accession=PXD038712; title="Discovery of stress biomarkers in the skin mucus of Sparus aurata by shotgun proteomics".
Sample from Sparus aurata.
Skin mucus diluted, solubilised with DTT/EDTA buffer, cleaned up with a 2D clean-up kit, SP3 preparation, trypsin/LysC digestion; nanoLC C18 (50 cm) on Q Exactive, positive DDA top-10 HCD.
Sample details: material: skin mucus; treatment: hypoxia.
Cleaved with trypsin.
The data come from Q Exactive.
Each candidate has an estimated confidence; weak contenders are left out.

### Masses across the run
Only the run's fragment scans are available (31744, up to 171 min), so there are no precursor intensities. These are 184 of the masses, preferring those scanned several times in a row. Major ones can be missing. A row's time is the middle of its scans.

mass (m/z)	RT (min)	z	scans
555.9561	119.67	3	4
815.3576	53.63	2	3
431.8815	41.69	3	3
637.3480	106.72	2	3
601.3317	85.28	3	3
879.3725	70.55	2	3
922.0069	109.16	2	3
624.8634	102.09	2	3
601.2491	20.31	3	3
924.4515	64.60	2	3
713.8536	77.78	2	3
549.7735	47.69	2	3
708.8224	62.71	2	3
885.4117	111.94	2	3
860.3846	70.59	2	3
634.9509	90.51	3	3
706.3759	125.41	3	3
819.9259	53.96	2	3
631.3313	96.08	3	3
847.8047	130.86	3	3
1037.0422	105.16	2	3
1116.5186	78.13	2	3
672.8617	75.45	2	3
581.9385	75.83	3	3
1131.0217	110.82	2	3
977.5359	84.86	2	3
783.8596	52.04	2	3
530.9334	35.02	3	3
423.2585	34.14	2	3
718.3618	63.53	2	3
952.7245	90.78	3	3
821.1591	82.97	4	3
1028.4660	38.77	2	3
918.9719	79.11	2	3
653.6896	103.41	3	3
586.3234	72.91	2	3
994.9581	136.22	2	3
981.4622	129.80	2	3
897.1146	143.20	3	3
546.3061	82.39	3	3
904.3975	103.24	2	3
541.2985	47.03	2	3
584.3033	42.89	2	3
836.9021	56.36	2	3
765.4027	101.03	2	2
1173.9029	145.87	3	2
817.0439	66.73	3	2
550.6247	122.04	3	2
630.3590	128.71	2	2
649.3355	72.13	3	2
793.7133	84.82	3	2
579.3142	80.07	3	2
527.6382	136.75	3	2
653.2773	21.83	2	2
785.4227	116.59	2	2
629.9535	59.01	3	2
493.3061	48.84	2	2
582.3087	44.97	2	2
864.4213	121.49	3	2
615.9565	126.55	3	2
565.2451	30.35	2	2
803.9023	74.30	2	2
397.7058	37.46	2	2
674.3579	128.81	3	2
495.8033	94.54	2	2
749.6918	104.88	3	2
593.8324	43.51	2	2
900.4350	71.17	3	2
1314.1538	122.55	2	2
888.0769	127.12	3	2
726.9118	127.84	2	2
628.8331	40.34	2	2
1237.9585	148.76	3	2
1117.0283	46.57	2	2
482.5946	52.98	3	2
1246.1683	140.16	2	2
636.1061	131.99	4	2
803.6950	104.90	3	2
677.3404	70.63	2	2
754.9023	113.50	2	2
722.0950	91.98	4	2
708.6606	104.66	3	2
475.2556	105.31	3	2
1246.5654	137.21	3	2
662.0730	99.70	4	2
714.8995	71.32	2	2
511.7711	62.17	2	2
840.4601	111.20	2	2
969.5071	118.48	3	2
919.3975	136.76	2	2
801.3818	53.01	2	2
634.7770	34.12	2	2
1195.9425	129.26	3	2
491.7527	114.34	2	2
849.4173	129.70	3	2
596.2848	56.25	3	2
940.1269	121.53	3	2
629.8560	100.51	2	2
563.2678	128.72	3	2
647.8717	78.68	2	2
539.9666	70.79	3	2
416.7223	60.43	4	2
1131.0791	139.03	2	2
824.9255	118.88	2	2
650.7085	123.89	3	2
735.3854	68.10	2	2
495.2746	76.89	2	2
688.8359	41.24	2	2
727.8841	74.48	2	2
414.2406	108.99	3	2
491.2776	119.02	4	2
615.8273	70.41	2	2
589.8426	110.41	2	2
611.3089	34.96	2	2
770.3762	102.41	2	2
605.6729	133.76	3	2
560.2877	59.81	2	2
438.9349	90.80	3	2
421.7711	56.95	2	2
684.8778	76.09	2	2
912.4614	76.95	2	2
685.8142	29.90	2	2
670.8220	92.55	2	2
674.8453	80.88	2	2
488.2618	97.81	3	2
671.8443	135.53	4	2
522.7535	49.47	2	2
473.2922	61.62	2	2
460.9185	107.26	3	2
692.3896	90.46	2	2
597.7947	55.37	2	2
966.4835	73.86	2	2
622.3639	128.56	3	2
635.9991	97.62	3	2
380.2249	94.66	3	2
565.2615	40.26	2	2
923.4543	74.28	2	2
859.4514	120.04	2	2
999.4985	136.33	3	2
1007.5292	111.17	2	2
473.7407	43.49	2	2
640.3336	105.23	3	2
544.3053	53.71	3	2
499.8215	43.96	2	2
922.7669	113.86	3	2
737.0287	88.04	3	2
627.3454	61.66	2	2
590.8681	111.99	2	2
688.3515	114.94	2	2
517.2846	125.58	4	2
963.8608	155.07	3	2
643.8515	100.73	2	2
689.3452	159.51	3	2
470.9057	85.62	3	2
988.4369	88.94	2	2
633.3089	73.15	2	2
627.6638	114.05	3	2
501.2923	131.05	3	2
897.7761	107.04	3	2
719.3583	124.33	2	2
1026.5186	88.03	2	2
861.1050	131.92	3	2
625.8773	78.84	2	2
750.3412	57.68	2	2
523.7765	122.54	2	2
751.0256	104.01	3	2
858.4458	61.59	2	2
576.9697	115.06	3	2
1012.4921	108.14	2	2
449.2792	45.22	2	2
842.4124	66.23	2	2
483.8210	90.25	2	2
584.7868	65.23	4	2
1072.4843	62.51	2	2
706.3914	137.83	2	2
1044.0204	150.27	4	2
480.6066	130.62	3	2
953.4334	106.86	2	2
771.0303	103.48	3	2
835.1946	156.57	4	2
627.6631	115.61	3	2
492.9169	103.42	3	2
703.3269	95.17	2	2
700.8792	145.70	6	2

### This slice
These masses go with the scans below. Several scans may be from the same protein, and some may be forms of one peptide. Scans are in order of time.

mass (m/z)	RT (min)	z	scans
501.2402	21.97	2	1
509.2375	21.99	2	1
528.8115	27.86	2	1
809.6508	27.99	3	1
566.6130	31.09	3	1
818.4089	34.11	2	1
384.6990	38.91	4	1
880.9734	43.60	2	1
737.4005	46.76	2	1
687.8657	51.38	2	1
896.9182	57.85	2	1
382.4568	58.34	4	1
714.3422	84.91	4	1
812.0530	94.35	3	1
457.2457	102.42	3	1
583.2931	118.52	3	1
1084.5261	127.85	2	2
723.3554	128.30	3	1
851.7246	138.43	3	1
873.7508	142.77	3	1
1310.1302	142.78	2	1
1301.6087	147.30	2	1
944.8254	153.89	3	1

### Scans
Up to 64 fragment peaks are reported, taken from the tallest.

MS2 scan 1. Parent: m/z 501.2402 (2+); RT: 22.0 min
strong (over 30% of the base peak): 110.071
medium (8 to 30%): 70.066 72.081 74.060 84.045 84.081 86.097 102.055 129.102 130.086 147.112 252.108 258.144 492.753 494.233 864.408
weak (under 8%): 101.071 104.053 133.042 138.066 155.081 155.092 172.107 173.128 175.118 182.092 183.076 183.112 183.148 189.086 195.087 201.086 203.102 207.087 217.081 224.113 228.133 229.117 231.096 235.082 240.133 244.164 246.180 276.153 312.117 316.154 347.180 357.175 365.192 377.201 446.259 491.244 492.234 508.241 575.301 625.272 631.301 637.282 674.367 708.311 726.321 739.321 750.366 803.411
Ion assignments:
- y1, 147.112
- y2, 276.153
- y3, 377.201
- y4, 508.241
- y5, 637.282
- y6, 750.366
- y7, 864.408
- b2, 252.108
- b3, 365.192
- b4, 494.233
- b5, 625.272
- b6, 726.321
- y1-H2O, 129.102
- y1-NH3, 130.086
- y2-H2O, 258.144
- b2-NH3, 235.082
- b3-H2O, 347.180
- b6-H2O, 708.311
- a2, 224.113
- prec-H2O++, 492.234
- int. TE-CO, 203.102
- int. NL, 228.133
- int. TE, 231.096
- int. NLE, 357.175
- immonium T, 74.060
- immonium E-H2O, 84.045
- immonium K-NH3, 84.081
- immonium L/I, 86.097
- immonium E, 102.055
- immonium M, 104.053
- immonium H, 110.071
Leading candidate: HNLEMTEK (0.99)
Protein: Cofilin-1-like (LOC115596464, A0A671YQQ7)

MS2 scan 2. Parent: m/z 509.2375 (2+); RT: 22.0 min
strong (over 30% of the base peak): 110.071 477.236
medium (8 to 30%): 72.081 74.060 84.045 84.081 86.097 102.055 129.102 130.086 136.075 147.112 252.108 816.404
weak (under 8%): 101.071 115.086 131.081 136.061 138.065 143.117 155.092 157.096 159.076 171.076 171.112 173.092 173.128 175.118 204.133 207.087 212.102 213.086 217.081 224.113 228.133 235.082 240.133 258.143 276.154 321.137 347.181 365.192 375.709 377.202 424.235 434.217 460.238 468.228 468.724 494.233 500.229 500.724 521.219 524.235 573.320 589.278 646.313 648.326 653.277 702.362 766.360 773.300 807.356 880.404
Relative to scan 1, this peptide measures about 15.99 Da heavier. Shared peaks include that scan's b2, b3, b4, y1, y2 and y3. Moved by the same mass: that scan's y4 to 524.235, y5 to 653.277, y6 to 766.360, y7 to 880.404.
Ion assignments:
- y1, 147.112
- y2, 276.154
- y3, 377.202
- y4, 524.235
- y5, 653.277
- y6, 766.360
- y7, 880.404
- b2, 252.108
- b3, 365.192
- b4, 494.233
- b5++, 321.137
- y1-H2O, 129.102
- y1-NH3, 130.086
- y2-H2O, 258.143
- y4-CH4SO, 460.238
- y5-CH4SO, 589.278
- y6-CH4SO, 702.362
- y7-CH4SO, 816.404
- b2-NH3, 235.082
- b3-H2O, 347.181
- b7-CH4SO, 807.356
- a2, 224.113
- prec-CH4SO++, 477.236
- prec-H2O++, 500.229
- prec-NH3++, 500.724
- int. NL, 228.133
- immonium T, 74.060
- immonium E-H2O, 84.045
- immonium K-NH3, 84.081
- immonium L/I, 86.097
- immonium E, 102.055
- immonium H, 110.071
Leading candidate: HNLEM(ox)TEK (0.99)
Protein: Cofilin-1-like (LOC115596464, A0A671YQQ7)

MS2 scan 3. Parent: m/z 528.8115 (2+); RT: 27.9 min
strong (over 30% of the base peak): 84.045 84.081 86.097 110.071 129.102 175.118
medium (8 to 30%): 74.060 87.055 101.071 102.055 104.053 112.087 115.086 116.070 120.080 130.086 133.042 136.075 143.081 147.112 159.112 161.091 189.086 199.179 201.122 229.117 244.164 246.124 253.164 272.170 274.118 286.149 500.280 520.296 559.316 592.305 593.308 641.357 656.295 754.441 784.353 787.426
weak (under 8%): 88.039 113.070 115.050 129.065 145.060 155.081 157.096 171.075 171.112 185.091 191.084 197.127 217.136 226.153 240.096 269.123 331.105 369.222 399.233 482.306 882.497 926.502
Ion assignments:
- y1, 175.118
- y6, 787.426
- b3, 399.233
- b5, 641.357
- b6, 754.441
- b7, 882.497
- y2-NH3, 286.149
- y7-NH3, 926.502
- b2-NH3, 253.164
- prec-NH3++, 520.296
- immonium E-H2O, 84.045
- immonium L/I, 86.097
- immonium Q, 101.071
- immonium E, 102.055
- immonium R-NH3, 112.087
Leading candidate: IREEIIQR (0.98)
Protein: 5'-3' exoribonuclease (XRN2, A0A671WZZ8)

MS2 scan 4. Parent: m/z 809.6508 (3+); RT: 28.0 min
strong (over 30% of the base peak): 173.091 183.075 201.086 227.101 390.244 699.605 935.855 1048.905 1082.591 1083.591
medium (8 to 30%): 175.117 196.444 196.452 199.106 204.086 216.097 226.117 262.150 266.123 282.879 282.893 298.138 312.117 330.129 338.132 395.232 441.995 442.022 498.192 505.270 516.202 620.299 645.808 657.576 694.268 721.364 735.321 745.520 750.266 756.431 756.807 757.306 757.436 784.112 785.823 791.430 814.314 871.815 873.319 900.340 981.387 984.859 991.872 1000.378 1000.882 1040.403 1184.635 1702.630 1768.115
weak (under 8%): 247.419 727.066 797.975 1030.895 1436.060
Ion assignments:
- y3, 390.244
- y4, 505.270
- y5, 620.299
- y6, 735.321
- y8, 981.387
- y12++, 756.807
- y13++, 814.314
- y15++, 900.340
- y16++, 935.855
- y17++, 1000.378
- y18++, 1048.905
- y18+++, 699.605
- b2, 201.086
- b3, 330.129
- y17-NH3++, 991.872
- y18-NH3++, 1040.403
- b2-H2O, 183.075
- b3-H2O, 312.117
- a2, 173.091
- int. EP-CO, 199.106
- int. EP, 227.101
- int. AEP, 298.138
- int. DDRE, 516.202
- y12++ M+1, 757.306
- y17++ M+1, 1000.882
Leading candidate: EAEPEAGDDREMDMDDDDSRK selected as M+1 (0.99)
Protein: Eukaryotic translation initiation factor 2 subunit 2 (EIF2S2, A0A671VTR2)

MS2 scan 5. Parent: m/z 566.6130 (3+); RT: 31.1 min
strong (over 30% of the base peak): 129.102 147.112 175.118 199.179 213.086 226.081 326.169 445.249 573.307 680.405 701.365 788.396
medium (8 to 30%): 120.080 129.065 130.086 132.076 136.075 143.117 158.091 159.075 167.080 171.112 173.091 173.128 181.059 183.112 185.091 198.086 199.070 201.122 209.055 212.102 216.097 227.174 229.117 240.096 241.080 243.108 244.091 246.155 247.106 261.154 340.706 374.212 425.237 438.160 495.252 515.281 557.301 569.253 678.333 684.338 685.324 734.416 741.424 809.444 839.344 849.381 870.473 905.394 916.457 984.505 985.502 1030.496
Ion assignments:
- y1, 175.118
- y2, 246.155
- y3, 374.212
- y4, 445.249
- y5, 573.307
- y6, 701.365
- y7, 788.396
- y8, 916.457
- y9, 1030.496
- b2, 244.091
- b5, 569.253
- y1-NH3, 158.091
- y6-NH3, 684.338
- b2-H2O, 226.081
- b4-H2O, 438.160
- a2, 216.097
- int. PDI, 326.169
- int. PDIV, 425.237
Leading candidate: ENPDIVNQSQQAQAR (0.99)
Protein: RBR-type E3 ubiquitin transferase (ARIH2, A0A671YYI2)

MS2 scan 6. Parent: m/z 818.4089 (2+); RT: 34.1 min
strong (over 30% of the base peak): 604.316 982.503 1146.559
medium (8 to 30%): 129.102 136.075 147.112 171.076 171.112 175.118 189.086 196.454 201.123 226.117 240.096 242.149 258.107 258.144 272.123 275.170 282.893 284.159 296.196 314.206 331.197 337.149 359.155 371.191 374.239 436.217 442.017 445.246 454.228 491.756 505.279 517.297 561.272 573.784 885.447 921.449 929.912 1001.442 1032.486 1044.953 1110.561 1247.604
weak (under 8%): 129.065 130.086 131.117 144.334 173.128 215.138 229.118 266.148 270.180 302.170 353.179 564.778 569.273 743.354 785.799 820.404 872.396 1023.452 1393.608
Ion assignments:
- y1, 147.112
- y2, 275.170
- y4, 517.297
- y7, 820.404
- y8, 921.449
- y10, 1146.559
- y10++, 573.784
- y11, 1247.604
- b2, 201.123
- b3, 302.170
- y1-H2O, 129.102
- y1-NH3, 130.086
- y2-NH3, 258.144
- y9-NH3, 1032.486
- y10-H2O++, 564.778
- b3-H2O, 284.159
- b4-H2O, 371.191
- a2, 173.128
Leading candidate: LSTSTPQTSSELEQK (0.99)
Protein: Formin like 1 (FMNL1, A0A671Y8J1)

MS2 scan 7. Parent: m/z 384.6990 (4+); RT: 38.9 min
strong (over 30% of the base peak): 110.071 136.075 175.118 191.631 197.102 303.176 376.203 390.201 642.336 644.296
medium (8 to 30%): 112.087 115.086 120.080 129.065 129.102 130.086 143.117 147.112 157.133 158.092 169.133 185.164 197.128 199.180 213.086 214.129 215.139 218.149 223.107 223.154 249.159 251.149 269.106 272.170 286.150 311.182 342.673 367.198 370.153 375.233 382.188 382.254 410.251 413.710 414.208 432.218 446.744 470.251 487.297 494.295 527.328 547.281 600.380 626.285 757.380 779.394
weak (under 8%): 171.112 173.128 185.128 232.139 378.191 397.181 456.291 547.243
Ion assignments:
- y1, 175.118
- y2, 303.176
- y3, 432.218
- y4, 547.243
- y5, 644.296
- y6, 757.380
- b2, 214.129
- b3, 311.182
- b4, 410.251
- b6, 642.336
- b7, 779.394
- b7++, 390.201
- b8++, 446.744
- y1-NH3, 158.092
- y2-NH3, 286.150
- y3-H2O, 414.208
- y5-H2O, 626.285
- b2-NH3, 197.102
- a4, 382.254
- int. PV-CO, 169.133
- int. PV, 197.128
- int. PD, 213.086
- int. HI-CO, 223.154
- int. HI, 251.149
- int. MH, 269.106
- int. TMH, 370.153
- int. MHI, 382.188
- immonium H, 110.071
- immonium R-NH3, 112.087
Leading candidate: GRPVTMHIPDEQR (0.99)
Protein: EMAP like 2 (EML2, A0A671WED7)

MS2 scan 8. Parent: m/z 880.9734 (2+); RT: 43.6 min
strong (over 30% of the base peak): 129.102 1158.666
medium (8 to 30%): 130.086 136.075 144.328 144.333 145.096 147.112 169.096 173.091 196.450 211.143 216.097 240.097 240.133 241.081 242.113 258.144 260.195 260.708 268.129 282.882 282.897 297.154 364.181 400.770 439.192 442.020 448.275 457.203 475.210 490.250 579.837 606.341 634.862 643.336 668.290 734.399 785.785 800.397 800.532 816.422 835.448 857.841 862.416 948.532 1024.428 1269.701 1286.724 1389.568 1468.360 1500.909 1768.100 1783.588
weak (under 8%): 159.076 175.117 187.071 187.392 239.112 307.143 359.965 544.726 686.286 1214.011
Ion assignments:
- y1, 147.112
- y4, 448.275
- y6, 606.341
- y7, 734.399
- y8, 835.448
- y9, 948.532
- y11, 1158.666
- y11++, 579.837
- y12, 1286.724
- b2, 173.091
- b5, 475.210
- y1-H2O, 129.102
- y1-NH3, 130.086
- y12-NH3, 1269.701
- y12-H2O++, 634.862
- b3-H2O, 242.113
- b5-H2O, 457.203
- a2, 145.096
Leading candidate: TASSQQPIITQSATVTK (0.99)
Protein: BRCA2-interacting transcriptional repressor EMSY (EMSY, A0A671V9F8)

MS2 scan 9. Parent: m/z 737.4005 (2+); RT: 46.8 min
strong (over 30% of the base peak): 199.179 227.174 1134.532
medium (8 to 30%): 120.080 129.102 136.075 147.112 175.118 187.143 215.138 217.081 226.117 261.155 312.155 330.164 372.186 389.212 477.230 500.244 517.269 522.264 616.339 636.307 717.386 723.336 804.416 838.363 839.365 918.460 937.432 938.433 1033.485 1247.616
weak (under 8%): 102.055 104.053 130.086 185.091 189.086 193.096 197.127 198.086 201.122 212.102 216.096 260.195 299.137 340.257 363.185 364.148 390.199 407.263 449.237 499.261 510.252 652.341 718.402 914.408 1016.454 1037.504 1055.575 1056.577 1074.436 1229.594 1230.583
Ion assignments:
- y1, 147.112
- y2, 261.155
- y3, 389.212
- y4, 517.269
- y5, 616.339
- y6, 717.386
- y7, 804.416
- y8, 918.460
- y9, 1033.485
- y10, 1134.532
- y11, 1247.616
- b2, 227.174
- b3, 340.257
- y1-H2O, 129.102
- y1-NH3, 130.086
- y3-NH3, 372.186
- y4-H2O, 499.261
- y4-NH3, 500.244
- y9-NH3, 1016.454
- y11-NH3, 1230.583
- a2, 199.179
- int. LT-CO, 187.143
- int. ST, 189.086
- int. LT-H2O, 197.127
- int. TV, 201.122
- int. LT, 215.138
- int. TD, 217.081
- int. LTD-H2O, 312.155
- int. LTD, 330.164
Leading candidate: LILTDNSTVQQNK (0.99)
Protein: Tyrosine-protein phosphatase non-receptor type (PTPN2, A0A671V6E3)
Likely interfering peptide: MSSEVVDSNPYSR (2+, m/z 735.83): y1 175.118, y4 522.264, y5 636.307, y6 723.336, y7 838.363, y8 937.432

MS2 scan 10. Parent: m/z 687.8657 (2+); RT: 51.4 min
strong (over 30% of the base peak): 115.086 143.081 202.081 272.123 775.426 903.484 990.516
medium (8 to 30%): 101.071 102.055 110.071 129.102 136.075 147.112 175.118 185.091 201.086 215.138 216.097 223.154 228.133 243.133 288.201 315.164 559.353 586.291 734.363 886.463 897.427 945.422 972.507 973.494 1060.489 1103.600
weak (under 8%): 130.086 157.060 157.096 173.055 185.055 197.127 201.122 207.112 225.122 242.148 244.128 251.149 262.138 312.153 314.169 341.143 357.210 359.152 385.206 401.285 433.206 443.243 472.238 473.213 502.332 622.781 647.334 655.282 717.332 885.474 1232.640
Ion assignments:
- y1, 175.118
- y2, 288.201
- y3, 401.285
- y4, 502.332
- y5, 559.353
- y7, 775.426
- y8, 903.484
- y9, 990.516
- y10, 1103.600
- y11, 1232.640
- b2, 143.081
- b3, 272.123
- b4, 385.206
- b5, 472.238
- y8-H2O, 885.474
- y8-NH3, 886.463
- y8-H2O++, 443.243
- y9-H2O, 972.507
- y9-NH3, 973.494
- a2, 115.086
- a3, 244.128
- a4, 357.210
- int. TI-H2O, 197.127
- int. AE, 201.086
- int. LS, 201.122
- int. TI, 215.138
- int. SQ, 216.097
- int. EL-H2O, 225.122
- int. EL, 243.133
- int. AEL, 314.169
- immonium Q, 101.071
- immonium E, 102.055
Leading candidate: AAELSQSQ(deam)GTIIR (0.98)
Protein: Uncharacterized LOC115595801 (LOC115595801, A0A671WA99)

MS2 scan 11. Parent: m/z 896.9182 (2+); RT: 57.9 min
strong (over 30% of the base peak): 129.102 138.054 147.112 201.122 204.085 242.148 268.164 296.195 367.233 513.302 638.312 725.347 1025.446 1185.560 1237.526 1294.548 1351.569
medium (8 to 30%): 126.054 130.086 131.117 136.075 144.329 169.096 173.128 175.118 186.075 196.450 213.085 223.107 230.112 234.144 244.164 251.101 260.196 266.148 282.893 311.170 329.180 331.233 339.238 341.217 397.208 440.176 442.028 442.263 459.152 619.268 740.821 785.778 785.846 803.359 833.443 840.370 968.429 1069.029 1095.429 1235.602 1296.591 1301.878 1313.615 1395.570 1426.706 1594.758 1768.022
Ion assignments:
- y1, 147.112
- y2, 234.144
- y3, 397.208
- y6, 638.312
- y7, 725.347
- y8, 840.370
- y10, 968.429
- y11, 1025.446
- y13, 1237.526
- y13++, 619.268
- y14, 1294.548
- y15, 1351.569
- b2, 201.122
- b4, 442.263
- y1-H2O, 129.102
- y1-NH3, 130.086
- b3-H2O, 296.195
- a2, 173.128
- int. SLQ-H2O, 311.170
- int. SLQ, 329.180
- immonium Y, 136.075
Leading candidate: LSLQGGPDGGADSPGSYSK (0.99)
Protein: Forkhead box O1 a (FOXO1, A0A671UKY5)

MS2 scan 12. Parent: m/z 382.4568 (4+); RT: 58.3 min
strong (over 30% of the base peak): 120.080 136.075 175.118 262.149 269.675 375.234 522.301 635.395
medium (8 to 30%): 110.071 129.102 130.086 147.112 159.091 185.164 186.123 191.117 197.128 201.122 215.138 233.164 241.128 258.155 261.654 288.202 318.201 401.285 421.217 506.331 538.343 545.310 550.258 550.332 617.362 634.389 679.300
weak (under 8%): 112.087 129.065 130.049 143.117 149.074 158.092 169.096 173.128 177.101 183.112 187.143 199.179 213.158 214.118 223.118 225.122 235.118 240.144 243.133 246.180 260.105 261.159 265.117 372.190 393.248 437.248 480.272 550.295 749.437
Ion assignments:
- y1, 175.118
- y2, 288.202
- y3, 401.285
- y4, 538.343
- y4++, 269.675
- y5, 635.395
- y5++, 318.201
- y6, 749.437
- b2, 258.155
- b3, 421.217
- b4, 550.258
- b5, 679.300
- y1-NH3, 158.092
- y4-NH3++, 261.159
- y8-H2O++, 480.272
- b2-H2O, 240.144
- b2-NH3, 241.128
- immonium H, 110.071
- immonium R-NH3, 112.087
- immonium Y, 136.075
Leading candidate: TRYEEVNPHLLR (0.99)
Protein: Multiple inositol polyphosphate phosphatase 1 (MINPP1, A0A671XJ46)

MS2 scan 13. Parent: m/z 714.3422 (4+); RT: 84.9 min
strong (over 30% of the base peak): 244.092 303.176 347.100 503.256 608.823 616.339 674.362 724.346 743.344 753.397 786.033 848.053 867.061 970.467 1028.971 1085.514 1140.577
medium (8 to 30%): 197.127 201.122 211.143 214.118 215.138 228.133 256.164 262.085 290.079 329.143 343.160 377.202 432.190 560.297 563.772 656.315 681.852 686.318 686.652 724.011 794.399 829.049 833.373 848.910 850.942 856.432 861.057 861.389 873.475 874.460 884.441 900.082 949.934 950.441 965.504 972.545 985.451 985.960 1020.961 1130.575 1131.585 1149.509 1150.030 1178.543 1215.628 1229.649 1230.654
Ion assignments:
- y2, 303.176
- y4, 503.256
- y5, 616.339
- y6, 753.397
- y6++, 377.202
- y7, 884.441
- y9++, 563.772
- y14++, 848.910
- y16++, 949.934
- y17++, 985.451
- y18++, 1028.971
- y19++, 1085.514
- y19+++, 724.011
- y20++, 1150.030
- y21++, 1178.543
- y21+++, 786.033
- y22+++, 829.049
- y23+++, 848.053
- y24+++, 867.061
- y25+++, 900.082
- b3, 256.164
- b20++, 985.960
- int. LS, 201.122
- int. VGG, 214.118
- int. EN, 244.092
- int. AEQ, 329.143
- int. VGGE, 343.160
- y19+++ M+1, 724.346
- y16++ M+1, 950.441
Leading candidate: GVVGGEGELSASDRGDLENQMHIAEQR (0.99)
Protein: RBR-type E3 ubiquitin transferase (ARIH2, A0A671YYI2)

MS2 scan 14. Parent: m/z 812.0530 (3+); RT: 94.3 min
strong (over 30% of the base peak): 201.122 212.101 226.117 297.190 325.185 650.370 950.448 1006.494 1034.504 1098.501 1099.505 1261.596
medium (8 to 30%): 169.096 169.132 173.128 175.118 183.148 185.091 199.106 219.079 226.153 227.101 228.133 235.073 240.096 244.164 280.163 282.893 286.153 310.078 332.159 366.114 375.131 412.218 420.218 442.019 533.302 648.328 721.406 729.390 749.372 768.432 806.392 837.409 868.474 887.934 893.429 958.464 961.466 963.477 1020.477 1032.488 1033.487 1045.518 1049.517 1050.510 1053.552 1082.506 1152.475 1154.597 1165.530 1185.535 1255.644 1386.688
Ion assignments:
- y1, 175.118
- y6, 650.370
- y7, 721.406
- y8, 868.474
- y10, 1053.552
- y11, 1154.597
- y12, 1255.644
- y13, 1386.688
- y17++, 887.934
- b3, 375.131
- a2, 219.079
Leading candidate: MDQQRGPAYMTTGQFAPHALGR selected as M+1 (0.55) or MDQQ(deam)RGPAYMTTGQFAPHALGR (0.25) or MDQ(deam)QRGPAYMTTGQFAPHALGR (0.05)
Protein: 5'-3' exoribonuclease (XRN2, A0A671WZZ8)

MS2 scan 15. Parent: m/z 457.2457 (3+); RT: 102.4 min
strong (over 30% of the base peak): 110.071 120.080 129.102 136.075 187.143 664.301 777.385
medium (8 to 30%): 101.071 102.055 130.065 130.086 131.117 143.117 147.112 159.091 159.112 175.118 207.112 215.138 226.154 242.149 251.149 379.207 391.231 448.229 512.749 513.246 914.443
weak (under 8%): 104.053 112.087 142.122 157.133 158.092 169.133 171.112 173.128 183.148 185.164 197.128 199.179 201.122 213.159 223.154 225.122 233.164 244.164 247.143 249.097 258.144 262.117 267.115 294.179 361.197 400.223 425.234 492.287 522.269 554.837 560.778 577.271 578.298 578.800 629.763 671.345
Ion assignments:
- y1, 175.118
- y2, 361.197
- y3, 448.229
- y4, 577.271
- y5, 664.301
- y6, 777.385
- y7, 914.443
- y9++, 578.298
- b2, 215.138
- y1-NH3, 158.092
- y8-H2O++, 512.749
- y8-NH3++, 513.246
- b2-H2O, 197.128
- a2, 187.143
- int. LQH, 379.207
- immonium Q, 101.071
- immonium E, 102.055
- immonium H, 110.071
- immonium R-NH3, 112.087
- immonium W, 159.091
- y9++ M+1, 578.800
Leading candidate: TILQHLSESWR (0.99)
Protein: Pre-mRNA-processing-splicing factor 8 (PRPF8, A0A671XKY5)

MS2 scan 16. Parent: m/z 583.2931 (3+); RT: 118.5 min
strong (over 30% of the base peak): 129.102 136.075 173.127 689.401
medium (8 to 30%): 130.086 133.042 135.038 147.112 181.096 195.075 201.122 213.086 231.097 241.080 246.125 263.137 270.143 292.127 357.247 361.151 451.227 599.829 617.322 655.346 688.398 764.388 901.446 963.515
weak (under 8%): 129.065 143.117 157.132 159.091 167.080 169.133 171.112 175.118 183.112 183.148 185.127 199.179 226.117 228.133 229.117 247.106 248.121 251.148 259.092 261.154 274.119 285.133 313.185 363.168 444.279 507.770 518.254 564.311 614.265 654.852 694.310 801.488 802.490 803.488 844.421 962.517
Ion assignments:
- y1, 147.112
- y2, 261.154
- y4, 518.254
- y5, 617.322
- y6, 764.388
- y7, 901.446
- y7++, 451.227
- y8++, 507.770
- y9++, 564.311
- y10++, 599.829
- b2, 259.092
- y1-H2O, 129.102
- y1-NH3, 130.086
- y11-H2O++, 654.852
- y11-NH3++, 655.346
- b2-H2O, 241.080
- a2, 231.097
- int. QAL, 313.185
- immonium Y, 136.075
Leading candidate: EEYQALIHFVEQNK (0.99)
Protein: Ubiquitin-fold modifier-conjugating enzyme 1 (UFC1, A0A671VRQ1)

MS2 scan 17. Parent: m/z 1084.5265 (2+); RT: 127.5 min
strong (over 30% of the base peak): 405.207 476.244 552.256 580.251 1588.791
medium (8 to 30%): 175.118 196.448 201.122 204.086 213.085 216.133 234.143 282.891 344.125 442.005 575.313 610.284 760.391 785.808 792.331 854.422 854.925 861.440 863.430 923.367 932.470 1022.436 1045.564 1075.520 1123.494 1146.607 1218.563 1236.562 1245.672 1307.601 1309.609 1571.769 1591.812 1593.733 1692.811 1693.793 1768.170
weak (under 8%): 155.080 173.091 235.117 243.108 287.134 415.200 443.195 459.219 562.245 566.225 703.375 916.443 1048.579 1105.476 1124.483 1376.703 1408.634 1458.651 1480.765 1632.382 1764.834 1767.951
Ion assignments:
- y2, 234.143
- y4, 405.207
- y5, 476.244
- y6, 575.313
- y7, 703.375
- y8, 760.391
- y9, 861.440
- y10, 932.470
- y11, 1045.564
- y12, 1146.607
- y13, 1245.672
- y14, 1376.703
- y16, 1588.791
- y17++, 863.430
- b3, 344.125
- b4, 443.195
- b5, 580.251
- b7, 792.331
- b8, 923.367
- b9, 1022.436
- b10, 1123.494
- b10++, 562.245
- b11, 1236.562
- b12, 1307.601
- b13, 1408.634
- b15, 1593.733
- b16, 1692.811
- y2-H2O, 216.133
- y5-NH3, 459.219
- y16-NH3, 1571.769
- y17-H2O++, 854.422
- y17-NH3++, 854.925
- b10-H2O, 1105.476
- b11-H2O, 1218.563
- a4, 415.200
- a5, 552.256
- prec-H2O++, 1075.520
- int. AT-H2O, 155.080
- int. AT, 173.091
- int. LS, 201.122
- int. PD, 213.085
- int. HP, 235.117
- int. AGN, 243.108
- int. TGQ, 287.134
Leading candidate: C(pyrocam)LSVHPDMVTIATGQVAGNSK (0.70)
Protein: EMAP like 2 (EML2, A0A671WED7), if the peptide is right

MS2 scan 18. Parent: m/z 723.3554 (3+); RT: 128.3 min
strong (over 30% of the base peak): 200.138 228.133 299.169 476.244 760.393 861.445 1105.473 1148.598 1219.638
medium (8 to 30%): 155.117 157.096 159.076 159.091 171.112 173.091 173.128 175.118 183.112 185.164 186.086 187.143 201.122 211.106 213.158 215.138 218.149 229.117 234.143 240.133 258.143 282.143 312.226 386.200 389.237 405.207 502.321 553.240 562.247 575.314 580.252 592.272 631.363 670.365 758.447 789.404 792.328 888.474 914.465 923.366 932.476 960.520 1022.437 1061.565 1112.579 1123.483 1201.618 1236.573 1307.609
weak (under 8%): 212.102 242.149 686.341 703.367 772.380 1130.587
Ion assignments:
- y2, 234.143
- y4, 405.207
- y5, 476.244
- y6, 575.314
- y7, 703.367
- y8, 760.393
- y9, 861.445
- y10, 932.476
- b5, 580.252
- b7, 792.328
- b8, 923.366
- b9, 1022.437
- b10, 1123.483
- b10++, 562.247
- b11, 1236.573
- b12, 1307.609
- y7-NH3, 686.341
- y10-H2O, 914.465
- b10-H2O, 1105.473
- b10-H2O++, 553.240
- int. VAG, 228.133
- int. QVA, 299.169
- int. TGQV, 386.200
Leading candidate: C(pyrocam)LSVHPDMVTIATGQVAGNSK (0.70)
Protein: EMAP like 2 (EML2, A0A671WED7), if the peptide is right

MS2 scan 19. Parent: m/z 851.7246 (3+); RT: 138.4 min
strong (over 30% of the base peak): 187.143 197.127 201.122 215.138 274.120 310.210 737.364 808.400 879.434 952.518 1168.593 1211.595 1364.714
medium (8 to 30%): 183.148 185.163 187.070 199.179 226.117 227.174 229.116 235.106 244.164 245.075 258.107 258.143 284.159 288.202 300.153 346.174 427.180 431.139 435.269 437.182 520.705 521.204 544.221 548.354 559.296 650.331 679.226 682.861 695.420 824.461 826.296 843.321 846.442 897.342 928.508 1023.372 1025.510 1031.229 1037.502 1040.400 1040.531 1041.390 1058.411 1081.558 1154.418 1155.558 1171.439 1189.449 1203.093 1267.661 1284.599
Ion assignments:
- y2, 288.202
- y3, 435.269
- y4, 548.354
- y5, 695.420
- y6, 824.461
- y7, 952.518
- y8, 1081.558
- y9, 1168.593
- y10, 1267.661
- y11, 1364.714
- y11++, 682.861
- b7, 843.321
- b10, 1058.411
- b11, 1189.449
- b6-NH3, 679.226
- b7-NH3, 826.296
- b10-H2O, 1040.400
- b10-NH3, 1041.390
- b10-H2O++, 520.705
- b11-H2O, 1171.439
- int. PVS, 284.159
- b10-H2O++ M+1, 521.204
Leading candidate: QGEHDEFAGSMPVSEQEFIFIR (0.99)
Protein: 5'-3' exoribonuclease (XRN2, A0A671WZZ8)

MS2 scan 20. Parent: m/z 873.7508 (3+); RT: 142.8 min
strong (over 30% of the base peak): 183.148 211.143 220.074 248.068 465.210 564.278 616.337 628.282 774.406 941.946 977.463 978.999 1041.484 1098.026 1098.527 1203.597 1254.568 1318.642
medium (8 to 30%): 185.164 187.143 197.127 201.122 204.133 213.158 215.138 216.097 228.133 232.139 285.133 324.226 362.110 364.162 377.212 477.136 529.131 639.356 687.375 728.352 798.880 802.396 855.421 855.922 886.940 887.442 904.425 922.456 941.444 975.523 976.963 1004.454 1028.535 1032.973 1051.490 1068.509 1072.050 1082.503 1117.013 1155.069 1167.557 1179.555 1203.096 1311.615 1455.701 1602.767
Ion assignments:
- y2, 204.133
- y3, 364.162
- y4, 465.210
- y5, 564.278
- y9, 975.523
- y12, 1318.642
- y13, 1455.701
- y13++, 728.352
- y14, 1602.767
- y16++, 886.940
- y17++, 922.456
- y18++, 978.999
- y19++, 1028.535
- y20++, 1072.050
- b2, 248.068
- b3, 362.110
- b4, 477.136
- a2, 220.074
- y16++ M+1, 887.442
Leading candidate: C(cam)SNDSVLAAVFHPMDANLIVTC(cam)GK (0.99)
Protein: EMAP like 2 (EML2, A0A671WED7)

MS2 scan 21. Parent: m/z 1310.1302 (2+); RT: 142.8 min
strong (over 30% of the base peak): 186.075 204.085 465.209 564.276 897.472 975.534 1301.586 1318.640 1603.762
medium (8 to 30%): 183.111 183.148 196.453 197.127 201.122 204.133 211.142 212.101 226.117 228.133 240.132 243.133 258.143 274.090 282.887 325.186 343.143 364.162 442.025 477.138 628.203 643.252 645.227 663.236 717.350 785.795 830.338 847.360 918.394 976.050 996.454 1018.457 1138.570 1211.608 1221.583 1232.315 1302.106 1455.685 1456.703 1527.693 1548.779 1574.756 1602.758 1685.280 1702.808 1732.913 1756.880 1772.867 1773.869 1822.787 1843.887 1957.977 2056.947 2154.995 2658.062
The same neutral mass as scan 20, at another charge and at about the same time. The peaks in common include that scan's y2, y3, y4, y5, y9, y12, y13 and y14.
Ion assignments:
- y2, 204.133
- y3, 364.162
- y4, 465.209
- y5, 564.276
- y9, 975.534
- y11, 1221.583
- y12, 1318.640
- y13, 1455.685
- y14, 1602.758
- y16, 1772.867
- y17, 1843.887
- b4, 477.138
- b6, 663.236
- b8, 847.360
- b9, 918.394
- b12, 1301.586
- b20, 2154.995
- b6-H2O, 645.227
- b8-NH3, 830.338
- y14 M+1, 1603.762
- y16 M+1, 1773.869
Leading candidate: C(cam)SNDSVLAAVFHPMDANLIVTC(cam)GK (0.90)
Protein: EMAP like 2 (EML2, A0A671WED7)

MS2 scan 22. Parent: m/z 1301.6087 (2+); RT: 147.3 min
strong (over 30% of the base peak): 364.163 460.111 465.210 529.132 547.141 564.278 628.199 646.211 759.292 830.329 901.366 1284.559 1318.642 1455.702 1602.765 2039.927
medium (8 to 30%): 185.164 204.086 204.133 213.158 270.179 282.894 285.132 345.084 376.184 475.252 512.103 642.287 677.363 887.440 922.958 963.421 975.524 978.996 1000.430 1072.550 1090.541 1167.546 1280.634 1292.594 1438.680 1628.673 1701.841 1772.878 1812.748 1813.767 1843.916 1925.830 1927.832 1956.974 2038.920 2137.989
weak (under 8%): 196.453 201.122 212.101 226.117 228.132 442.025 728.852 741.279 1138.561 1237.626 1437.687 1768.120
Compared with scan 20, the neutral mass is about 17.03 Da lighter. Recurring here: that scan's y3, y4, y5, y9, y12, y13, y14 and y18++. Moved by the same mass: scan 20's b3 to 345.084, b4 to 460.111.
Ion assignments:
- y2, 204.133
- y3, 364.163
- y4, 465.210
- y5, 564.278
- y6, 677.363
- y9, 975.524
- y10, 1090.541
- y12, 1318.642
- y13, 1455.702
- y14, 1602.765
- y15, 1701.841
- y16, 1772.878
- y17, 1843.916
- y18, 1956.974
- y18++, 978.996
- b3, 345.084
- b4, 460.111
- b5, 547.141
- b6, 646.211
- b7, 759.292
- b8, 830.329
- b9, 901.366
- b10, 1000.430
- b12, 1284.559
- b17, 1812.748
- b18, 1925.830
- b18++, 963.421
- b19, 2038.920
- b20, 2137.989
- y13-H2O, 1437.687
- y13-NH3, 1438.680
- b5-H2O, 529.132
- b6-H2O, 628.199
- b7-H2O, 741.279
- prec-H2O++, 1292.594
- int. VL-CO, 185.164
- int. VT, 201.122
- int. VL, 213.158
- int. NL, 228.132
- int. FH, 285.132
- int. PMDANL, 642.287
- b19 M+1, 2039.927
Leading candidate: C(cam)SN(-nh3)DSVLAAVFHPMDANLIVTC(cam)GK (0.70)
Protein: EMAP like 2 (EML2, A0A671WED7), if the peptide is right

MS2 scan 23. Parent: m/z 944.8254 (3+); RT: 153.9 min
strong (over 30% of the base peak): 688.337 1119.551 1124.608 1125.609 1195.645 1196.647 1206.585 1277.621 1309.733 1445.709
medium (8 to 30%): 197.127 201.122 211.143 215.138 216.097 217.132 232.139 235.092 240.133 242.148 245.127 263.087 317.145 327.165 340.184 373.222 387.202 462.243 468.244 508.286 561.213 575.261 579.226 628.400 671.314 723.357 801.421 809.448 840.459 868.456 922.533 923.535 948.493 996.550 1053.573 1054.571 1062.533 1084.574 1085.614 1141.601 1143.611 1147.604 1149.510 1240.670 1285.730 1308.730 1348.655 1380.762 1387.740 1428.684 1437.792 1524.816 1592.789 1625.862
Ion assignments:
- y3, 462.243
- y5, 688.337
- y6, 801.421
- y7, 948.493
- y8, 1062.533
- y9, 1119.551
- y10, 1206.585
- y11, 1277.621
- y12, 1348.655
- y13, 1445.709
- y13++, 723.357
- y14, 1592.789
- b2, 245.127
- b3, 373.222
- b7, 840.459
- b9, 1084.574
- b10, 1141.601
- b11, 1240.670
- b12, 1387.740
- y5-NH3, 671.314
- y13-NH3, 1428.684
- a2, 217.132
- int. PL, 211.143
- int. ASG, 216.097
- int. PAA, 240.133
- int. QL, 242.148
- int. PAAS, 327.165
- int. PLE, 340.184
- int. FPAA, 387.202
- int. PLEQ, 468.244
Leading candidate: PFKPLEQLMGVFPAASGNFLPETWR (0.99)
Protein: 5'-3' exoribonuclease (XRN2, A0A671WZZ8)

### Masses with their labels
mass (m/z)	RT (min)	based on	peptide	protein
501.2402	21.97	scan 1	HNLEMTEK	Cofilin-1-like (A0A671YQQ7)
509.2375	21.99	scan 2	HNLEM(ox)TEK	Cofilin-1-like (A0A671YQQ7)
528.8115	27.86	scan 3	IREEIIQR	XRN2
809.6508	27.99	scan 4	EAEPEAGDDREMDMDDDDSRK selected as M+1	EIF2S2
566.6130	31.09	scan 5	ENPDIVNQSQQAQAR	ARIH2
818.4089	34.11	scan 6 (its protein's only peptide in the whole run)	LSTSTPQTSSELEQK	FMNL1 (rests on one peptide)
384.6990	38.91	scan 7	GRPVTMHIPDEQR	EML2
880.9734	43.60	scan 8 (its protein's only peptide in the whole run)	TASSQQPIITQSATVTK	EMSY (rests on one peptide)
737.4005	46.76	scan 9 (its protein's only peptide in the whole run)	LILTDNSTVQQNK	PTPN2 (rests on one peptide)
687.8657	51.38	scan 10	AAELSQSQ(deam)GTIIR	Uncharacterized LOC115595801 (A0A671WA99)
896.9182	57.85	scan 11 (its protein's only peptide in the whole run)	LSLQGGPDGGADSPGSYSK	FOXO1 (rests on one peptide)
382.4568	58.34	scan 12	TRYEEVNPHLLR	MINPP1
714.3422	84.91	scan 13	GVVGGEGELSASDRGDLENQMHIAEQR	ARIH2
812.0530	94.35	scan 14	MDQQRGPAYMTTGQFAPHALGR selected as M+1 (uncertain)	XRN2
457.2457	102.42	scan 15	TILQHLSESWR	PRPF8
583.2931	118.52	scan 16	EEYQALIHFVEQNK	UFC1
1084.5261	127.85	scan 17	C(pyrocam)LSVHPDMVTIATGQVAGNSK (uncertain)	EML2, if the peptide is right
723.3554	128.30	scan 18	C(pyrocam)LSVHPDMVTIATGQVAGNSK (uncertain)	EML2, if the peptide is right
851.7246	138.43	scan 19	QGEHDEFAGSMPVSEQEFIFIR	XRN2
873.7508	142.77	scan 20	C(cam)SNDSVLAAVFHPMDANLIVTC(cam)GK	EML2
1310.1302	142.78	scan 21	C(cam)SNDSVLAAVFHPMDANLIVTC(cam)GK	EML2
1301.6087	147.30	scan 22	C(cam)SN(-nh3)DSVLAAVFHPMDANLIVTC(cam)GK (uncertain)	EML2, if the peptide is right
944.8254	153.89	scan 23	PFKPLEQLMGVFPAASGNFLPETWR	XRN2

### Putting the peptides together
- Scans 3, 14, 19 and 23: 4 peptides of 5'-3' exoribonuclease (XRN2, A0A671WZZ8). These scans cover residues 135-142, 284-305, 427-448 and 603-627 of its 971 residues.
- Scans 5 and 13: 2 peptides of RBR-type E3 ubiquitin transferase (ARIH2, A0A671YYI2). These scans cover residues 349-363 and 474-500 of its 511 residues.
- Scans 7, 20 and 21: 2 peptides of EMAP like 2 (EML2, A0A671WED7). These scans cover residues 177-189 and 353-376 of its 799 residues. Scans 17, 18 and 22 may belong here too.